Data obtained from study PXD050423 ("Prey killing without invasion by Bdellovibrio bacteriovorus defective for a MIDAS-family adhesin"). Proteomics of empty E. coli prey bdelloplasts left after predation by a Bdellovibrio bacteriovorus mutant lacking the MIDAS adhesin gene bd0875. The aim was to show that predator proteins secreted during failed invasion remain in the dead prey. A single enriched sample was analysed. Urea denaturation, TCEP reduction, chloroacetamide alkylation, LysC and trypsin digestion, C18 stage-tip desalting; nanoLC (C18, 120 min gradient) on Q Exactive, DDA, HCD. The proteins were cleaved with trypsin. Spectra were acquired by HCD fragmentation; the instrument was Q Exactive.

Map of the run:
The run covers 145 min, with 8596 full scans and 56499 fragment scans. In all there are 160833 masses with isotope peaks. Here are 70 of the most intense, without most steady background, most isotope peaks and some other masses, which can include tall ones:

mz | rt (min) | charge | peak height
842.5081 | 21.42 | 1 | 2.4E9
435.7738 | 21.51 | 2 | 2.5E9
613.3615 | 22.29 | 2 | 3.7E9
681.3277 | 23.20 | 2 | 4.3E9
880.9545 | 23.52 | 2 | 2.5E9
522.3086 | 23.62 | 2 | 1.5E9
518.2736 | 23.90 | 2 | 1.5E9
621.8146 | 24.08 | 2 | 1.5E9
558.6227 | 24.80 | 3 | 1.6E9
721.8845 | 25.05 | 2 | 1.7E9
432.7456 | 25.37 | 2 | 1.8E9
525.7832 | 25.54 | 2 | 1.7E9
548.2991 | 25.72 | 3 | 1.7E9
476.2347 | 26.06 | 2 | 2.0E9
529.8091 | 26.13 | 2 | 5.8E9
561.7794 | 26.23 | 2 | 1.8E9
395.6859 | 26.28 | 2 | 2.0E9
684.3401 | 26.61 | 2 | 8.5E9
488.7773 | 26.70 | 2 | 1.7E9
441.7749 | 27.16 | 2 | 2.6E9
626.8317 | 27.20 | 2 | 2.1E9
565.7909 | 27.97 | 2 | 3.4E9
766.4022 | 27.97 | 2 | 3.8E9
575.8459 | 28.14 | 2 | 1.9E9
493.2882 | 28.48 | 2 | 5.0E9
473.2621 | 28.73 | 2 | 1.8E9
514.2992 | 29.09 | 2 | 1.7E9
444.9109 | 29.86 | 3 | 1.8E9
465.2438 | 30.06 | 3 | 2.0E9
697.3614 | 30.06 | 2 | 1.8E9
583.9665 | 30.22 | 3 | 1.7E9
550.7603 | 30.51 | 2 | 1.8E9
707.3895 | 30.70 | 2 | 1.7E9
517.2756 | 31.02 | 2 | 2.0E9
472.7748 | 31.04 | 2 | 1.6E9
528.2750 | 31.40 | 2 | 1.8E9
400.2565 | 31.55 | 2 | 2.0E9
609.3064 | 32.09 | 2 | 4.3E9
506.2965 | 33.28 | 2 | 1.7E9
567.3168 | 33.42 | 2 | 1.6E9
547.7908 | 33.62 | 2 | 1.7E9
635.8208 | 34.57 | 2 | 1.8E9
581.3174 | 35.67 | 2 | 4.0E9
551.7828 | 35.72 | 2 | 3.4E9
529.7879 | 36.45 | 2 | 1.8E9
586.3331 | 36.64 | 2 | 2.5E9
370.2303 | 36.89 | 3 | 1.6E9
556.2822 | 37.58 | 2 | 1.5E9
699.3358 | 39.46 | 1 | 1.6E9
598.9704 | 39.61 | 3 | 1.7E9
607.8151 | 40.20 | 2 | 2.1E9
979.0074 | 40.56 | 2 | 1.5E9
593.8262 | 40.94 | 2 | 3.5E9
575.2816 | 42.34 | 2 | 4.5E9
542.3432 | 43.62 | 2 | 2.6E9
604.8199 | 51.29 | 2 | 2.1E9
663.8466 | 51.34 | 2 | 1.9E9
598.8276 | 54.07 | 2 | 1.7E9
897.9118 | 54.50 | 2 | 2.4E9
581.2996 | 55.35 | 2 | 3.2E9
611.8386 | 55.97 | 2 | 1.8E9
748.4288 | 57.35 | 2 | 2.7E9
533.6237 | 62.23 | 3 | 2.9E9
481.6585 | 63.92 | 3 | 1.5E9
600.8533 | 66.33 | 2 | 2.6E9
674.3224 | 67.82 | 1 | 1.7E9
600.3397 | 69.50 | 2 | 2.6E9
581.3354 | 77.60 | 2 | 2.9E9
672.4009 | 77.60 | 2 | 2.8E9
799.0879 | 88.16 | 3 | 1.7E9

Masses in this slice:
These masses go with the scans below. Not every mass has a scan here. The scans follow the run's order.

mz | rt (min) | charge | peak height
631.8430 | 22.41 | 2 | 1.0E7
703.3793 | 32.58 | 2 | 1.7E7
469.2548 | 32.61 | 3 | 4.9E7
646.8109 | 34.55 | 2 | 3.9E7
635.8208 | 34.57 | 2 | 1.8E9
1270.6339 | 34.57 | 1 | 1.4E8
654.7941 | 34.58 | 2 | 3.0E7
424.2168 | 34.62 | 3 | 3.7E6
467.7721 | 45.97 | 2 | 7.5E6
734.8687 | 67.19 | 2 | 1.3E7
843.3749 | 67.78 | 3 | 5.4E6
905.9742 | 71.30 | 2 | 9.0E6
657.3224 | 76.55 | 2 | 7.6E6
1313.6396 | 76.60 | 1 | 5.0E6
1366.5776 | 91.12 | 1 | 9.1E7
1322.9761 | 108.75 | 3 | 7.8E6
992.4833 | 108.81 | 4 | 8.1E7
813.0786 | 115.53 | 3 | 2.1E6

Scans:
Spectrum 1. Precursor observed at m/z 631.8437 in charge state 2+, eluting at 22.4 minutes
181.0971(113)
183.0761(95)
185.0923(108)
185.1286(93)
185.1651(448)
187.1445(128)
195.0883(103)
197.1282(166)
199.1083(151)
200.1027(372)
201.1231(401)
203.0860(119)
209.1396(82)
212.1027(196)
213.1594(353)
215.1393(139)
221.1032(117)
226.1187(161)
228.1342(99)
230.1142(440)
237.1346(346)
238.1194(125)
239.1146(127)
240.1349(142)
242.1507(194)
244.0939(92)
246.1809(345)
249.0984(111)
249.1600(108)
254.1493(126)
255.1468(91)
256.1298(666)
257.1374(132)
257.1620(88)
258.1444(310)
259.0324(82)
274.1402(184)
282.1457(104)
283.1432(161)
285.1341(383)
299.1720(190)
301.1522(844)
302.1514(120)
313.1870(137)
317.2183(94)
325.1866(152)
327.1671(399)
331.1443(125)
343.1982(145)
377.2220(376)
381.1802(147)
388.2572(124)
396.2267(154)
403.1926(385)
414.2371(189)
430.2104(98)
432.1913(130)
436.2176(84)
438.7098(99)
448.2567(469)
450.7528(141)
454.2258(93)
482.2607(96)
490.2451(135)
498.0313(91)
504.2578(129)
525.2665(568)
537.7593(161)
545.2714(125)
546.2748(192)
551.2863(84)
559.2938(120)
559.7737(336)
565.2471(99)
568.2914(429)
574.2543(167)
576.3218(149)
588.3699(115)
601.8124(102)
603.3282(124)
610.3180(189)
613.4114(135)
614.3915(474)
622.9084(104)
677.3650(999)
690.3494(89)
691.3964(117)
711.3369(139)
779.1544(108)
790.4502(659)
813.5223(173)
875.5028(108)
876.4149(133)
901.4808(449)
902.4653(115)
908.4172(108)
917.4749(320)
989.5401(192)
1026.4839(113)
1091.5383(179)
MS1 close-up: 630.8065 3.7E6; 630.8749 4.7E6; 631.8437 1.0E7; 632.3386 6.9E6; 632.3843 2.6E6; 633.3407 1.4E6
Annotated peaks:
y2	246.1809
y3	377.2220
y4	448.2567
y5	576.3218
y6	677.3650
y7	790.4502
y9	989.5401
b3	274.1402
y5-NH3	559.2938
y8-NH3	901.4808
y8-H2O++	450.7528
b3-H2O	256.1298
b4-H2O	327.1671
TAQ internal	301.1522
AMV internal	302.1514
AQL internal	313.1870
QLT-H2O internal	325.1866
QAM internal	331.1443
QLT internal	343.1982
TAQL internal	414.2371
QAMV internal	430.2104
TQAM internal	432.1913
Proposed peptides:
#1 TATAQLTQAMVK (prob. 99%)

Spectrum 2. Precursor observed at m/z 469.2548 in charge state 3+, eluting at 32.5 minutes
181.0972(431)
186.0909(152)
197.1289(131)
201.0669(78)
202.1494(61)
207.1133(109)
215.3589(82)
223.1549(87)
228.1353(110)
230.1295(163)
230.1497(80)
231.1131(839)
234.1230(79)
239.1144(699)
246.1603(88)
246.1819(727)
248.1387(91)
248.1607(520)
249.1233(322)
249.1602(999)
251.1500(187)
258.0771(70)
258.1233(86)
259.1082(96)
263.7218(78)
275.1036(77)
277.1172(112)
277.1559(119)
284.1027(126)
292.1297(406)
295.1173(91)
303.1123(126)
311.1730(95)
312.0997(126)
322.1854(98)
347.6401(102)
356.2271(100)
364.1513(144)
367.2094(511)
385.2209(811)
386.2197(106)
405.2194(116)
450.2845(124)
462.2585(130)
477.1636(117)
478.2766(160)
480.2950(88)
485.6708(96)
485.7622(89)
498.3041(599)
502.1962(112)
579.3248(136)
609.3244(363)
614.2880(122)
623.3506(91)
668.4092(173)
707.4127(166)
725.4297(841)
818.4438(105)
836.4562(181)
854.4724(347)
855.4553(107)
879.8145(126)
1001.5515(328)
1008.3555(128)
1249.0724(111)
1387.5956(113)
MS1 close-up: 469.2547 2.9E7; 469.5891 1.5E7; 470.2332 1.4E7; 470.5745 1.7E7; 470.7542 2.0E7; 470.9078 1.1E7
Annotated peaks:
y2	248.1607
y3	385.2209
y4	498.3041
y6	668.4092
y7	725.4297
y8	854.4724
y9	1001.5515
b2	277.1559
b3	405.2194
y2-H2O	230.1497
y3-H2O	367.2094
y4-H2O	480.2950
y7-H2O	707.4127
y8-H2O	836.4562
a2	249.1602
LH-CO internal	223.1549
GGL internal	228.1353
HT internal	239.1144
FE-CO internal	249.1233
LH internal	251.1500
FE-H2O internal	259.1082
FE internal	277.1172
YQ internal	292.1297
Proposed peptides:
#1 IYQFEGGLLHTK (prob. 99%)

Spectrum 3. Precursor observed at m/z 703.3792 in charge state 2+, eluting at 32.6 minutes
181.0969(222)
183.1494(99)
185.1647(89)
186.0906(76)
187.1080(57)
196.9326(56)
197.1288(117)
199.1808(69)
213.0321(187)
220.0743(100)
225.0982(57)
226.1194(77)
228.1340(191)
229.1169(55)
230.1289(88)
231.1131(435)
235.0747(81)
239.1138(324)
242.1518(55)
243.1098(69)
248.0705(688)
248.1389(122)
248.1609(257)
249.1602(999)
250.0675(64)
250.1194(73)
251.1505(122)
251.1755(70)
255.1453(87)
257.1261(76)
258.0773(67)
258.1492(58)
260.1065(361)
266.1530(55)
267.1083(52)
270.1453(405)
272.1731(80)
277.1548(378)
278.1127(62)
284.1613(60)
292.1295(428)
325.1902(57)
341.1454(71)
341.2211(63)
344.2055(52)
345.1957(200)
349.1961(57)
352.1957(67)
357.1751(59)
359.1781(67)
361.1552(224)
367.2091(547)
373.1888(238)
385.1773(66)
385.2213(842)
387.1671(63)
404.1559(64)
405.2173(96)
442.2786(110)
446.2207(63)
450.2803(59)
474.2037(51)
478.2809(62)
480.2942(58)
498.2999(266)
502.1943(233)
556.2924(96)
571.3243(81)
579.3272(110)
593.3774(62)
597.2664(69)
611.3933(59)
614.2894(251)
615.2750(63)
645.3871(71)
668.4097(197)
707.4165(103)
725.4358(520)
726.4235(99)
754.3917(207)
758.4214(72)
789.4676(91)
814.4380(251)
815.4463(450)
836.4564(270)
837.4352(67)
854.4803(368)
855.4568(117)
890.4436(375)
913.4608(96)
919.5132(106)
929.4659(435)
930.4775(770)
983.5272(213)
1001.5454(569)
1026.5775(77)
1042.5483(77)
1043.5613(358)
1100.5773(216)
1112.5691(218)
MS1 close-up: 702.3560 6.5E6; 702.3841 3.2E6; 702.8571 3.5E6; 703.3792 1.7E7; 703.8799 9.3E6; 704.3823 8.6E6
Same neutral mass as scan 2, in a different charge state and at about the same time. Shared peaks include that scan's b3, y2, y3, y4, y6, y7, y8 and y9.
Annotated peaks:
y2	248.1609
y3	385.2213
y4	498.2999
y5	611.3933
y6	668.4097
y7	725.4358
y8	854.4803
y9	1001.5454
b2	277.1548
b3	405.2173
y3-H2O	367.2091
y4-H2O	480.2942
y5-H2O	593.3774
y7-H2O	707.4165
y8-H2O	836.4564
y8-NH3	837.4352
y9-H2O	983.5272
y10-NH3	1112.5691
y10-H2O++	556.2924
b8-H2O	890.4436
a2	249.1602
GGL internal	228.1340
GGLL internal	341.2211
Proposed peptides:
#1 IYQFEGGLLHTK (prob. 99%)

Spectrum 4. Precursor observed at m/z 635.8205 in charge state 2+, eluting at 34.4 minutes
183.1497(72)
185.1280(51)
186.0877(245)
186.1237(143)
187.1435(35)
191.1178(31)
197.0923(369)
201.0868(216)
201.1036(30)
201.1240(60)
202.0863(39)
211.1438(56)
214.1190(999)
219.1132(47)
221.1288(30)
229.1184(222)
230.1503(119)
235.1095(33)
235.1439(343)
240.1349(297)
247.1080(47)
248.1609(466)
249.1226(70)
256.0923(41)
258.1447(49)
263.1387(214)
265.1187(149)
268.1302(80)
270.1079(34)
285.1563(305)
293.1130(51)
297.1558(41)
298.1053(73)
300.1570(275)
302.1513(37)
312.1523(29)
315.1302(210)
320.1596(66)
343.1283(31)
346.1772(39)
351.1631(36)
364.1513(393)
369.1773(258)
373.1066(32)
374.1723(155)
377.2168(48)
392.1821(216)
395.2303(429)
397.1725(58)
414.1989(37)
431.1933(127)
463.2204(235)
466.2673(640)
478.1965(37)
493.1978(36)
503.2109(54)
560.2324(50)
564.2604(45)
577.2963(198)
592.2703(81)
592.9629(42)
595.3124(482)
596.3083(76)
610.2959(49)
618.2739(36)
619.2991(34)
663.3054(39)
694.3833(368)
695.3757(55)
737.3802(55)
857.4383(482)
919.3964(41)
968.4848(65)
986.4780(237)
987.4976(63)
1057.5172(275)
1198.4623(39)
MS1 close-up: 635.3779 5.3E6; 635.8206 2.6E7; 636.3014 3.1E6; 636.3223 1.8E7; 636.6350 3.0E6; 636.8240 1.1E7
Annotated peaks:
y2	248.1609
y3	395.2303
y4	466.2673
y5	595.3124
y6	694.3833
y7	857.4383
y8	986.4780
y9	1057.5172
b2	214.1190
b3	285.1563
b4	414.1989
y2-H2O	230.1503
y3-H2O	377.2168
y5-H2O	577.2963
y8-H2O	968.4848
b2-NH3	197.0923
b3-NH3	268.1302
b4-NH3	397.1725
b5-NH3	560.2324
a2	186.1237
NA internal	186.0877
AF-CO internal	191.1178
AE internal	201.0868
VE-CO internal	201.1240
AF internal	219.1132
FT-CO internal	221.1288
VE internal	229.1184
YV-CO internal	235.1439
FT internal	249.1226
YV internal	263.1387
EY-CO internal	265.1187
EY internal	293.1130
VEA internal	300.1570
AFT-H2O internal	302.1513
NAE internal	315.1302
AFT internal	320.1596
AEY internal	364.1513
EYV-H2O internal	374.1723
EYV internal	392.1821
AEYV internal	463.2204
NAEY internal	478.1965
Proposed peptides:
#1 VNAEYVEAFTK (prob. 99%)

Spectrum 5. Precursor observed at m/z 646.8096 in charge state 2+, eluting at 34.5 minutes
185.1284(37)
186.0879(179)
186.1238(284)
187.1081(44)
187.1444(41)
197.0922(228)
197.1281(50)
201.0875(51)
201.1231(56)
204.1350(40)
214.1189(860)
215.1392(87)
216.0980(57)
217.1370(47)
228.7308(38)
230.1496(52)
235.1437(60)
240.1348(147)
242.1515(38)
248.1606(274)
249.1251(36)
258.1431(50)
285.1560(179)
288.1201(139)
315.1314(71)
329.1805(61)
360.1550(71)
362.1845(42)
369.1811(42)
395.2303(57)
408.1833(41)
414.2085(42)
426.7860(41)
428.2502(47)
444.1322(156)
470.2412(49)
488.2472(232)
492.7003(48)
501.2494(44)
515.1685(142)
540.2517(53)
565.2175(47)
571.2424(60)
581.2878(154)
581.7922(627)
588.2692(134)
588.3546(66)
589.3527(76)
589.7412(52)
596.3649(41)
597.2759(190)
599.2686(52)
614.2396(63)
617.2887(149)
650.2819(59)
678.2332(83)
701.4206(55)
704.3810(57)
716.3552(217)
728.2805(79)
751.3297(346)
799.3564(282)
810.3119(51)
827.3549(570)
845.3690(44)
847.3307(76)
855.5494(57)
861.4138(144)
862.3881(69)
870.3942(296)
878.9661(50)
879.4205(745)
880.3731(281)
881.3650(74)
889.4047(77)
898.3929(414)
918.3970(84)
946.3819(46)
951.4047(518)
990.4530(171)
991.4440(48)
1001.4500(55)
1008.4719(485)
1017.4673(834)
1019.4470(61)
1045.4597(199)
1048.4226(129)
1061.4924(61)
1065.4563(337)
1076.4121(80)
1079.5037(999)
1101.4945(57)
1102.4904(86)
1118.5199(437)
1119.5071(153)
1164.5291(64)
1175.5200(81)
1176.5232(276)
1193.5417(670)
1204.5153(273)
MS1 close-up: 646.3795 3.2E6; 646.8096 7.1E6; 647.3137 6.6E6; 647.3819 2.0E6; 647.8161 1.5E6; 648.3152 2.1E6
Relative to scan 4, the neutral mass is about 21.98 Da heavier. Recurring here: scan 4's b2, b3, y2 and y3. Moved by the same mass: that scan's y5 to 617.2887, y6 to 716.3552, y7 to 879.4205, y8 to 1008.4719, y9 to 1079.5037.
Annotated peaks:
y2	248.1606
y3	395.2303
y5	617.2887
y6	716.3552
y7	879.4205
y8	1008.4719
y9	1079.5037
y9++	540.2517
y10	1193.5417
y10++	597.2759
b2	214.1189
b3	285.1560
b7	827.3549
b8	898.3929
b9	1045.4597
y2-H2O	230.1496
y7-H2O	861.4138
y7-NH3	862.3881
y8-H2O	990.4530
y8-NH3	991.4440
y9-H2O	1061.4924
y10-NH3	1176.5232
y10-H2O++	588.2692
b2-NH3	197.0922
b8-H2O	880.3731
b8-NH3	881.3650
a2	186.1238
a7	799.3564
a8	870.3942
a9	1017.4673
NA internal	186.0879
AE internal	201.0875
FT internal	249.1251
NAE internal	315.1314
Proposed peptides:
#1 VNAEYVEAFTK, carrying a sodium ion in place of a proton (+21.982 Da) at an undetermined site (prob. 90%)

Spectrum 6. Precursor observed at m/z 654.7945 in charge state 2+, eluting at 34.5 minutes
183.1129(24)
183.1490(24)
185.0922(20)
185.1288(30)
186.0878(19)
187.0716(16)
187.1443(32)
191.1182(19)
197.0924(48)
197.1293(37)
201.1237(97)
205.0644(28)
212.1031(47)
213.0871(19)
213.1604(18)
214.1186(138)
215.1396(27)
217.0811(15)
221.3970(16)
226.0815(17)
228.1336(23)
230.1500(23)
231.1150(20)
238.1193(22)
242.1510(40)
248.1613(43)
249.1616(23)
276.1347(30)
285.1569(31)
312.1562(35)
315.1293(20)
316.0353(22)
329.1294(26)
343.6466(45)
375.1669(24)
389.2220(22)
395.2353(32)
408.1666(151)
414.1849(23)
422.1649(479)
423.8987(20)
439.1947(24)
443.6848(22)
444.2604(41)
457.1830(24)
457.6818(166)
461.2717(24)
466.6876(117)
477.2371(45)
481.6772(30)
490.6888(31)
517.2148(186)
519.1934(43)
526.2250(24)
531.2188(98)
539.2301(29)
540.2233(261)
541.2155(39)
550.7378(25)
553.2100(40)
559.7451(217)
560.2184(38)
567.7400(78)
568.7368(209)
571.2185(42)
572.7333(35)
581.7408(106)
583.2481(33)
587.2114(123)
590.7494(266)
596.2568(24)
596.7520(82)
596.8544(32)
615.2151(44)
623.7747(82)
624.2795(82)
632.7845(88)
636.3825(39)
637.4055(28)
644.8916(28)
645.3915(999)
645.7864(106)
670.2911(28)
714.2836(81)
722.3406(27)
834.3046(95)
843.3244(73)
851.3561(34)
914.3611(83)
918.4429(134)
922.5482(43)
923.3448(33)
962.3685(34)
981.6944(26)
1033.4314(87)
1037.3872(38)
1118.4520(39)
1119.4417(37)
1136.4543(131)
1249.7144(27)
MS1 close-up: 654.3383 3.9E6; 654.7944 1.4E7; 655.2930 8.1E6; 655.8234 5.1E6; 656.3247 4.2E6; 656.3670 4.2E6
Annotated peaks:
y2	248.1613
y3	395.2353
b2	214.1186
b3	285.1569
b5	615.2151
b6	714.2836
b7	843.3244
b8	914.3611
y2-H2O	230.1500
y9-H2O++	539.2301
y10-H2O++	596.2568
y10-NH3++	596.7520
b2-NH3	197.0924
prec-H2O++	645.7864
Proposed peptides:
#1 VNAEYVEAFTK + a calcium ion in place of two protons (+37.947 Da) (site open) (prob. 40%)

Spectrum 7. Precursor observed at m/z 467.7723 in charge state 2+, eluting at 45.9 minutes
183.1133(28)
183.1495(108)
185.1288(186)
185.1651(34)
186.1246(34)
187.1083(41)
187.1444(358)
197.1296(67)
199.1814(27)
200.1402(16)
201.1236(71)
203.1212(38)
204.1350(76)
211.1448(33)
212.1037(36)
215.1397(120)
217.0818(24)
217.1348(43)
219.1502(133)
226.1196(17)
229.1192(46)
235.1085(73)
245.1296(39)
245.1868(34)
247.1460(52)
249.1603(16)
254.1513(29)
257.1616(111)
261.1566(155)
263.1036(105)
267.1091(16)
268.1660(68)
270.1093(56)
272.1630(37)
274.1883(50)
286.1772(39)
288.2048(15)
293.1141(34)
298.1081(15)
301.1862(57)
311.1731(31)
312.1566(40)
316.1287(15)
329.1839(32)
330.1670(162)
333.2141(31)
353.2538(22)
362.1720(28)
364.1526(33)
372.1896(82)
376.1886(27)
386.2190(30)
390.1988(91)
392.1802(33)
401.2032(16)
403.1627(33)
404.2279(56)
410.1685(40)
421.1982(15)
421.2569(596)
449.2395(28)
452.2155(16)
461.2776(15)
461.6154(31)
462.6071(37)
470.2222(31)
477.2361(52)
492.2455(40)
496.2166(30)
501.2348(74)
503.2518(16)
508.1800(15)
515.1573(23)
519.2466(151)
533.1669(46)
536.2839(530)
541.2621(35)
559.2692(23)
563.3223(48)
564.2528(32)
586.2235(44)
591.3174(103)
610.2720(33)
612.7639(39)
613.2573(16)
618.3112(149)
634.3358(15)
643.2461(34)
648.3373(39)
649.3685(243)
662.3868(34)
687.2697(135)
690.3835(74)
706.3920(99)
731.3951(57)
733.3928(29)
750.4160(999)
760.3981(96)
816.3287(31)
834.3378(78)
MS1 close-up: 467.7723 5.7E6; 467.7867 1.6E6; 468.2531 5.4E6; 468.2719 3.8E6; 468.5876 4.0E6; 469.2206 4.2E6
Annotated peaks:
y2	274.1883
y3	421.2569
y4	536.2839
y5	649.3685
y6	750.4160
b2	185.1288
b3	286.1772
y2-NH3	257.1616
y3-NH3	404.2279
y6-NH3	733.3928
b3-H2O	268.1660
IT-CO internal	187.1444
IT-H2O internal	197.1296
ID-CO internal	201.1236
IT internal	215.1397
FV-CO internal	219.1502
ID internal	229.1192
DF-CO internal	235.1085
FV internal	247.1460
DF internal	263.1036
TID-H2O internal	312.1566
TID internal	330.1670
DFV internal	362.1720
IDF internal	376.1886
TIDF internal	477.2361
Proposed peptides:
#1 AITIDFVR (prob. 99%)

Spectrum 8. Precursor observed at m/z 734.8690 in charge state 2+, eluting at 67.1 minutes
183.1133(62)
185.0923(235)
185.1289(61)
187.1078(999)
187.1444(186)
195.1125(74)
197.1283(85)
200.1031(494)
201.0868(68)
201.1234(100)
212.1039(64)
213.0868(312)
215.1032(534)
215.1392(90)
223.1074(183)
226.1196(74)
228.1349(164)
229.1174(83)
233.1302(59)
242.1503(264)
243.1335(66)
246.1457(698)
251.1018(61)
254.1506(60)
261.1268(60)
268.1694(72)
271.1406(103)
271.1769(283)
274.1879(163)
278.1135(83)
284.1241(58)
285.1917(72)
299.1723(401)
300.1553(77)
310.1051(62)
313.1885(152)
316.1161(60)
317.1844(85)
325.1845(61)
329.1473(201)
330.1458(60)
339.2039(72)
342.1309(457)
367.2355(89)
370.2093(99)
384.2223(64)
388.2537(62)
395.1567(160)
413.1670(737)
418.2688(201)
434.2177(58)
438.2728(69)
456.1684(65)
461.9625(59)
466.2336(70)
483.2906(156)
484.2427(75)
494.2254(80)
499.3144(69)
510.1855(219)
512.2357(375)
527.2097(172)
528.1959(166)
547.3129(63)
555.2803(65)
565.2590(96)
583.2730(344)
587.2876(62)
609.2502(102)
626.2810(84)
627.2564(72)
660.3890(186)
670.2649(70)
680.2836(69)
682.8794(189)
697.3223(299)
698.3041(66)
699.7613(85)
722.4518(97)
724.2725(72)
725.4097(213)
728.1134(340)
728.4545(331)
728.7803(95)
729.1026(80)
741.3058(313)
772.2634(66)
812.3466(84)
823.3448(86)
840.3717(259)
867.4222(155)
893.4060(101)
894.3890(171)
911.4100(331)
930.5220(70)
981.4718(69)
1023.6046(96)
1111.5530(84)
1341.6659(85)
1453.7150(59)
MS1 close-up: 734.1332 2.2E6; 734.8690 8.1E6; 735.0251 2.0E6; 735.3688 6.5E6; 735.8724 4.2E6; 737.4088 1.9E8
Annotated peaks:
y2	246.1457
y3	317.1844
b2	215.1032
b3	329.1473
b6	670.2649
b7	741.3058
b8	840.3717
b9	911.4100
y2-H2O	228.1349
y2-NH3	229.1174
y3-H2O	299.1723
y3-NH3	300.1553
y4-H2O	370.2093
b7-NH3	724.2725
b8-NH3	823.3448
b9-H2O	893.4060
b9-NH3	894.3890
a2	187.1078
GAA internal	200.1031
AVA internal	242.1503
AIGA internal	313.1885
DEA internal	316.1161
PDE internal	342.1309
PDEA internal	413.1670
PDEAV internal	512.2357
PDEAVA internal	583.2730
Proposed peptides:
#1 DVNPDEAVAIGAAVQ (prob. 99%)

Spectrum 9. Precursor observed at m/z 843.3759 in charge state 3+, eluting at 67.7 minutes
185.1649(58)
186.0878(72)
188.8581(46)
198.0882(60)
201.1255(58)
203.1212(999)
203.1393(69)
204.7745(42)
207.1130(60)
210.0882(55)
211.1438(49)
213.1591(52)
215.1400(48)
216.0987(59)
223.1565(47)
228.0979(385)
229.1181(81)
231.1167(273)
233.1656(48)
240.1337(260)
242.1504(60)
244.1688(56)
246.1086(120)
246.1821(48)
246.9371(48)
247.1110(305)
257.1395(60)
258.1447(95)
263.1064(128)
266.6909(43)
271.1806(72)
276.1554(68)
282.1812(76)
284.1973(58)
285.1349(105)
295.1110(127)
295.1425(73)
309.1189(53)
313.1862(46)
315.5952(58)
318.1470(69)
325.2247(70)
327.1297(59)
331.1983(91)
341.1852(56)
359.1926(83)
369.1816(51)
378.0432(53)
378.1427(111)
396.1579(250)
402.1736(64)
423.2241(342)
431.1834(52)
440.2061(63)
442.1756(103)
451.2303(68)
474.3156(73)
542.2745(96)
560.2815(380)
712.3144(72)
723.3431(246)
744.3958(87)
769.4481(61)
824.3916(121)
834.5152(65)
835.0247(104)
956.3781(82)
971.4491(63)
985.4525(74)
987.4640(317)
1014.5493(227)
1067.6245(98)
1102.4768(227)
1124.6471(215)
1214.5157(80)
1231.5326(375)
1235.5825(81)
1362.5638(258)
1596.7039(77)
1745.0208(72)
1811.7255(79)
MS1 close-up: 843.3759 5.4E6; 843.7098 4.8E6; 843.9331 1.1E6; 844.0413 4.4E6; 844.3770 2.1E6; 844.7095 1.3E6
Annotated peaks:
y2	276.1554
y3	423.2241
y4	560.2815
y5	723.3431
y6	824.3916
y7	987.4640
y8	1102.4768
y9	1231.5326
y10	1362.5638
y15	1811.7255
b2	231.1167
b3	318.1470
y2-H2O	258.1447
y4-H2O	542.2745
y9-NH3	1214.5157
a2	203.1212
QG internal	186.0878
GGT-H2O internal	198.0882
GGT internal	216.0987
STG-H2O internal	228.0979
LQ internal	242.1504
STG internal	246.1086
HF-CO internal	257.1395
HF internal	285.1349
STGL internal	359.1926
TYH internal	402.1736
Proposed peptides:
#1 VMSTGLQGGTSFMEDYTYHFEK (prob. 99%)

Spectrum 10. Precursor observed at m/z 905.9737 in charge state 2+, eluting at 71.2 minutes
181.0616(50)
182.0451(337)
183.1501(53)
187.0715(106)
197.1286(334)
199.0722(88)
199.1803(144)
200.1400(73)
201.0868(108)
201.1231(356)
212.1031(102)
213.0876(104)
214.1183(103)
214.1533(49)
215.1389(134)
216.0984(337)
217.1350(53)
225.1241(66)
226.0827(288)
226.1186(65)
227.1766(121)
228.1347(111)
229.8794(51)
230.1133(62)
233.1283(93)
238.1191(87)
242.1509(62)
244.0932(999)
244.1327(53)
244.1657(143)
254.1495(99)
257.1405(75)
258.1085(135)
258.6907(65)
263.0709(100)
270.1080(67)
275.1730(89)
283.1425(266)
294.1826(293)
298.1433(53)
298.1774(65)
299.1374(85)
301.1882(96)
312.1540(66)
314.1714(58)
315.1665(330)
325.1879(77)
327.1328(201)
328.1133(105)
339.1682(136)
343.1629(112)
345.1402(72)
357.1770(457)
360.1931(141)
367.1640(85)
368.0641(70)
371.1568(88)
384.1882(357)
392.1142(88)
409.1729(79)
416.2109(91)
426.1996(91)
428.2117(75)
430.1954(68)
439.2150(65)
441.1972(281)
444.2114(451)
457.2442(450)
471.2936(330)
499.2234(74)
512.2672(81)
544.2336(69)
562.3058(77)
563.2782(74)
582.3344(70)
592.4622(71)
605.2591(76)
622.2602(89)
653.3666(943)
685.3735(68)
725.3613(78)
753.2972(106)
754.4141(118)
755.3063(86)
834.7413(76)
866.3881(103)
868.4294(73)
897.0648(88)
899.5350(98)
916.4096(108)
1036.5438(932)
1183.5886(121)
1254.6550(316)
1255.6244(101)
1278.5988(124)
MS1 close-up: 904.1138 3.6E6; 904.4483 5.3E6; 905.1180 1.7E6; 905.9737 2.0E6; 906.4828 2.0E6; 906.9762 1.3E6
Annotated peaks:
y2	294.1826
y3	457.2442
y5	653.3666
y6	754.4141
y9	1036.5438
y11	1254.6550
b2	201.1231
b3	315.1665
b4	444.2114
b12	1255.6244
b3-NH3	298.1433
b4-H2O	426.1996
a4	416.2109
PAN internal	283.1425
TPV internal	298.1774
EIA internal	314.1714
NEI-H2O internal	339.1682
VNE internal	343.1629
NEI internal	357.1770
PVY internal	360.1931
PANT internal	384.1882
NEIA internal	428.2117
Proposed peptides:
#1 TVNEIAFPANTPVYFK (prob. 99%)

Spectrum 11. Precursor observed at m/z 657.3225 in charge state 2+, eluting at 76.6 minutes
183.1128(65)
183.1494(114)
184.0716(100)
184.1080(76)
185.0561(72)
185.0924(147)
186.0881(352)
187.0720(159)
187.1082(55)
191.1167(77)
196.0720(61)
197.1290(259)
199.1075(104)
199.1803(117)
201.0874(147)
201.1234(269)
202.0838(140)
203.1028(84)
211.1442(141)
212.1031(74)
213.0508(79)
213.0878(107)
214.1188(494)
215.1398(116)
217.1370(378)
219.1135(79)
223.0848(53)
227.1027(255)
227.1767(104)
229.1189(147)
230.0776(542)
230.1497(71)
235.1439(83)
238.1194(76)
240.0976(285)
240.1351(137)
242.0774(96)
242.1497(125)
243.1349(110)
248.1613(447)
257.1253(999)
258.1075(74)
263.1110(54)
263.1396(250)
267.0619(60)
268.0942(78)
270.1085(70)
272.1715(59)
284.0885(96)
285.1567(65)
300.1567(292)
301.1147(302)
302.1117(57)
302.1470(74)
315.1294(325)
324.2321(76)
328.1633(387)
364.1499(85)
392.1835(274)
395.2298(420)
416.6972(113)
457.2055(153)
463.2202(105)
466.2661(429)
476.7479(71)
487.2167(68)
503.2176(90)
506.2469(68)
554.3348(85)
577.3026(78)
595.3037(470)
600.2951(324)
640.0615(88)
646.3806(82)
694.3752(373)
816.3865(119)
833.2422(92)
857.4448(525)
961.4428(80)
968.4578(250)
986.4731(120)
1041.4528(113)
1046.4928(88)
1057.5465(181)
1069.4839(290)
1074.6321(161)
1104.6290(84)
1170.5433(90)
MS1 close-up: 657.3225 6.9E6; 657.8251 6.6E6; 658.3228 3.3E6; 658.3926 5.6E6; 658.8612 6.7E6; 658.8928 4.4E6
Against scan 4, the neutral mass is about 43.00 Da heavier. The peaks in common include that scan's y2, y3, y4, y5, y6, y7 and y8. Shifted by that mass: scan 4's b2 to 257.1253, b3 to 328.1633, b4 to 457.2055.
Annotated peaks:
y2	248.1613
y3	395.2298
y4	466.2661
y5	595.3037
y6	694.3752
y7	857.4448
y8	986.4731
b2	257.1253
b3	328.1633
b4	457.2055
y2-H2O	230.1497
y5-H2O	577.3026
b2-NH3	240.0976
VEA internal	300.1567
NAE internal	315.1294
AEY internal	364.1499
EYV internal	392.1835
AEYV internal	463.2202
Proposed peptides:
#1 (carb)-VNAEYVEAFTK (prob. 85%)

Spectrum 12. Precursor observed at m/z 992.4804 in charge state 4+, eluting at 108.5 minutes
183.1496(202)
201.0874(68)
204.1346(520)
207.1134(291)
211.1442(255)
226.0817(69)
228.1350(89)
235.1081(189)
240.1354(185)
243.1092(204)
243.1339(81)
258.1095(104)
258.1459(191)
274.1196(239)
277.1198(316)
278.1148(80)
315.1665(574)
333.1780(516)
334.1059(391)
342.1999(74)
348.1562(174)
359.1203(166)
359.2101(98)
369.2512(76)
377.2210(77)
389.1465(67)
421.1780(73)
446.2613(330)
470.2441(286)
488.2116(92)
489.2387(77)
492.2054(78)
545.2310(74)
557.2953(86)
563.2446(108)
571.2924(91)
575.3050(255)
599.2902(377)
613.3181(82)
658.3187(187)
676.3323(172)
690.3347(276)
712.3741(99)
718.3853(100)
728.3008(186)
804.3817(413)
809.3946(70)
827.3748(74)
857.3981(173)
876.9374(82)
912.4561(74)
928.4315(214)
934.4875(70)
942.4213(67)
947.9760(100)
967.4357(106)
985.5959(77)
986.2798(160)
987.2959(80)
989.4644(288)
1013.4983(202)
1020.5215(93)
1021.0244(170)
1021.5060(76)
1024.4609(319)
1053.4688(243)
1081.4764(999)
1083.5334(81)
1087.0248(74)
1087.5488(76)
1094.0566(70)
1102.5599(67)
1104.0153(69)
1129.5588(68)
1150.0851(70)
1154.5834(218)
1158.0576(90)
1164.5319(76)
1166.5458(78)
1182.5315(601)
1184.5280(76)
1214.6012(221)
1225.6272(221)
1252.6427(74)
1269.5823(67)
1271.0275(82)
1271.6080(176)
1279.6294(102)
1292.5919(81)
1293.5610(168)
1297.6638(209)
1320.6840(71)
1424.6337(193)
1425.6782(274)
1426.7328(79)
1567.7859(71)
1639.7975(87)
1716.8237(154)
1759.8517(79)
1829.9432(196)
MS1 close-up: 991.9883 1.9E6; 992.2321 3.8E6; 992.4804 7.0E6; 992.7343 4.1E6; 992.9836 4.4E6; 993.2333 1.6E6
Annotated peaks:
y2	204.1346
y3	333.1780
y4	446.2613
y5	575.3050
y6	690.3347
y7	804.3817
y8	967.4357
y9	1024.4609
y10	1081.4764
b3	258.1459
b7	676.3323
b17	1829.9432
b19++	1020.5215
b20++	1094.0566
b21++	1158.0576
y3-H2O	315.1665
y5-H2O	557.2953
y21-H2O++	1164.5319
b3-H2O	240.1354
b7-H2O	658.3187
GGY internal	278.1148
FEA internal	348.1562
NDE internal	359.1203
AALL internal	369.2512
b19++ isotope	1021.0244
Proposed peptides:
#1 IGSFEAALLAYVDRDHAPLM(ox)QEINQSGGYNDEIEGK (prob. 90%)

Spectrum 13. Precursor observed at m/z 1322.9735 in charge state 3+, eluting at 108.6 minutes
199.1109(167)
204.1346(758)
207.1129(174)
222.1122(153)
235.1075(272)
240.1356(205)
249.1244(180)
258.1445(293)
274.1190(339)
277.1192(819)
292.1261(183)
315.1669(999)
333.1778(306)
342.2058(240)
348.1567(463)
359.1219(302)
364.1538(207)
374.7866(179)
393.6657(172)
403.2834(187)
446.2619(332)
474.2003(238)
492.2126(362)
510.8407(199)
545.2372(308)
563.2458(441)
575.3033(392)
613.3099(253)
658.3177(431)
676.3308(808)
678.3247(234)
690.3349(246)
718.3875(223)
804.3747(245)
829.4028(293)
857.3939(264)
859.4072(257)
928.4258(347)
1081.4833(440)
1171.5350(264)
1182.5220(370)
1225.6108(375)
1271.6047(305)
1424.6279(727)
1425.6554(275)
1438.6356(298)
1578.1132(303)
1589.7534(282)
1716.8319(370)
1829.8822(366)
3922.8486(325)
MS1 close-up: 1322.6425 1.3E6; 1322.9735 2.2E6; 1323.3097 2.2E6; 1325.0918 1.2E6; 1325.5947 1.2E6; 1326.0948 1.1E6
Same neutral mass as scan 12, at another charge and at about the same time. The peaks in common include scan 12's b7, y2, y3, y4, y5, y6, y7 and y10.
Annotated peaks:
y2	204.1346
y3	333.1778
y4	446.2619
y5	575.3033
y6	690.3349
y7	804.3747
y10	1081.4833
y28++	1589.7534
b3	258.1445
b7	676.3308
y3-H2O	315.1669
b3-H2O	240.1356
b7-H2O	658.3177
FEA internal	348.1567
NDE internal	359.1219
SFE internal	364.1538
Proposed peptides:
#1 IGSFEAALLAYVDRDHAPLM(ox)QEINQSGGYNDEIEGK (prob. 90%)

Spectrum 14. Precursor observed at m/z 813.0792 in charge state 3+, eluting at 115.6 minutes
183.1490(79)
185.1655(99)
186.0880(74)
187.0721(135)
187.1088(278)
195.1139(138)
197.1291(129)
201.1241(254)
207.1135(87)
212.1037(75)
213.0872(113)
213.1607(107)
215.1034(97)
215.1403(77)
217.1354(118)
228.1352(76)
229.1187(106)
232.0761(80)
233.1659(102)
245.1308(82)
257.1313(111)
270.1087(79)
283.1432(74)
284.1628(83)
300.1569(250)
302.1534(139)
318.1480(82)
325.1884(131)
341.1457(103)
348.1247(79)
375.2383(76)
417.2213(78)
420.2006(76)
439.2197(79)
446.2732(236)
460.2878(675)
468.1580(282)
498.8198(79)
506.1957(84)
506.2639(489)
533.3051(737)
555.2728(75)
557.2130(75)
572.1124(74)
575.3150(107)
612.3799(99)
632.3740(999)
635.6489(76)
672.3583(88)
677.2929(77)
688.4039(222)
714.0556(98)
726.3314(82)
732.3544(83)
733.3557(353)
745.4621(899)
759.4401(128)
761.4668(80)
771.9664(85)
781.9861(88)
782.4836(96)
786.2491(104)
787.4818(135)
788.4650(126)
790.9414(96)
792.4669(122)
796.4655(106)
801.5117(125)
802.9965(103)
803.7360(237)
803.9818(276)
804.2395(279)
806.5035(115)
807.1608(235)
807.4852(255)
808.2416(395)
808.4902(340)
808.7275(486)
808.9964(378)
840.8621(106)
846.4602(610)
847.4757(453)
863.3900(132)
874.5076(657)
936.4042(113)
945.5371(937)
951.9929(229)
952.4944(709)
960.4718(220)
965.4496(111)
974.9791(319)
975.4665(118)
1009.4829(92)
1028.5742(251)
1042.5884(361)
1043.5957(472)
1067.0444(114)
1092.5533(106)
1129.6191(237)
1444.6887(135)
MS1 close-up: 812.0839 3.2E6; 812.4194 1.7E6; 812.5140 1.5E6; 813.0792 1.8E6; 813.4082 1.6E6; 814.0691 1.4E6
Annotated peaks:
y3	375.2383
y4	446.2732
y5	533.3051
y6	632.3740
y7	745.4621
y8	874.5076
y9	945.5371
b2	215.1034
b7	672.3583
y10-CH4SO	1028.5742
y11-CH4SO	1129.6191
a2	187.1088
M(ox)AE internal	348.1247
Proposed peptides:
#1 VDVGSTLVESAGETM(ox)AEIVSAVTR (prob. 90%)

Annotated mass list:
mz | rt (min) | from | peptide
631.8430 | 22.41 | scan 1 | TATAQLTQAMVK
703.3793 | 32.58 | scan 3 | IYQFEGGLLHTK
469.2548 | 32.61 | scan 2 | IYQFEGGLLHTK
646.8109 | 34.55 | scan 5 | VNAEYVEAFTK with a sodium ion in place of a proton (+21.982 Da) (unlocalised)
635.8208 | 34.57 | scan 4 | VNAEYVEAFTK
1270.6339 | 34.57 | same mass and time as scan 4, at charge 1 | VNAEYVEAFTK
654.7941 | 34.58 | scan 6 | VNAEYVEAFTK + a calcium ion in place of two protons (+37.947 Da) (site open) (only a guess)
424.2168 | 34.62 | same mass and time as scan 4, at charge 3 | VNAEYVEAFTK
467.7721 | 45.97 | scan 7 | AITIDFVR
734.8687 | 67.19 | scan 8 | DVNPDEAVAIGAAVQ
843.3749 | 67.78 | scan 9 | VMSTGLQGGTSFMEDYTYHFEK
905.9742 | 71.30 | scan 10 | TVNEIAFPANTPVYFK
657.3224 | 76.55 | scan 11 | (carb)-VNAEYVEAFTK
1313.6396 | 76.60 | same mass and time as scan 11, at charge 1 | (carb)-VNAEYVEAFTK
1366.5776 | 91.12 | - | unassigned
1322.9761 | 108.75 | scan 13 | IGSFEAALLAYVDRDHAPLM(ox)QEINQSGGYNDEIEGK
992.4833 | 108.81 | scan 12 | IGSFEAALLAYVDRDHAPLM(ox)QEINQSGGYNDEIEGK
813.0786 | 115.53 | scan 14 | VDVGSTLVESAGETM(ox)AEIVSAVTR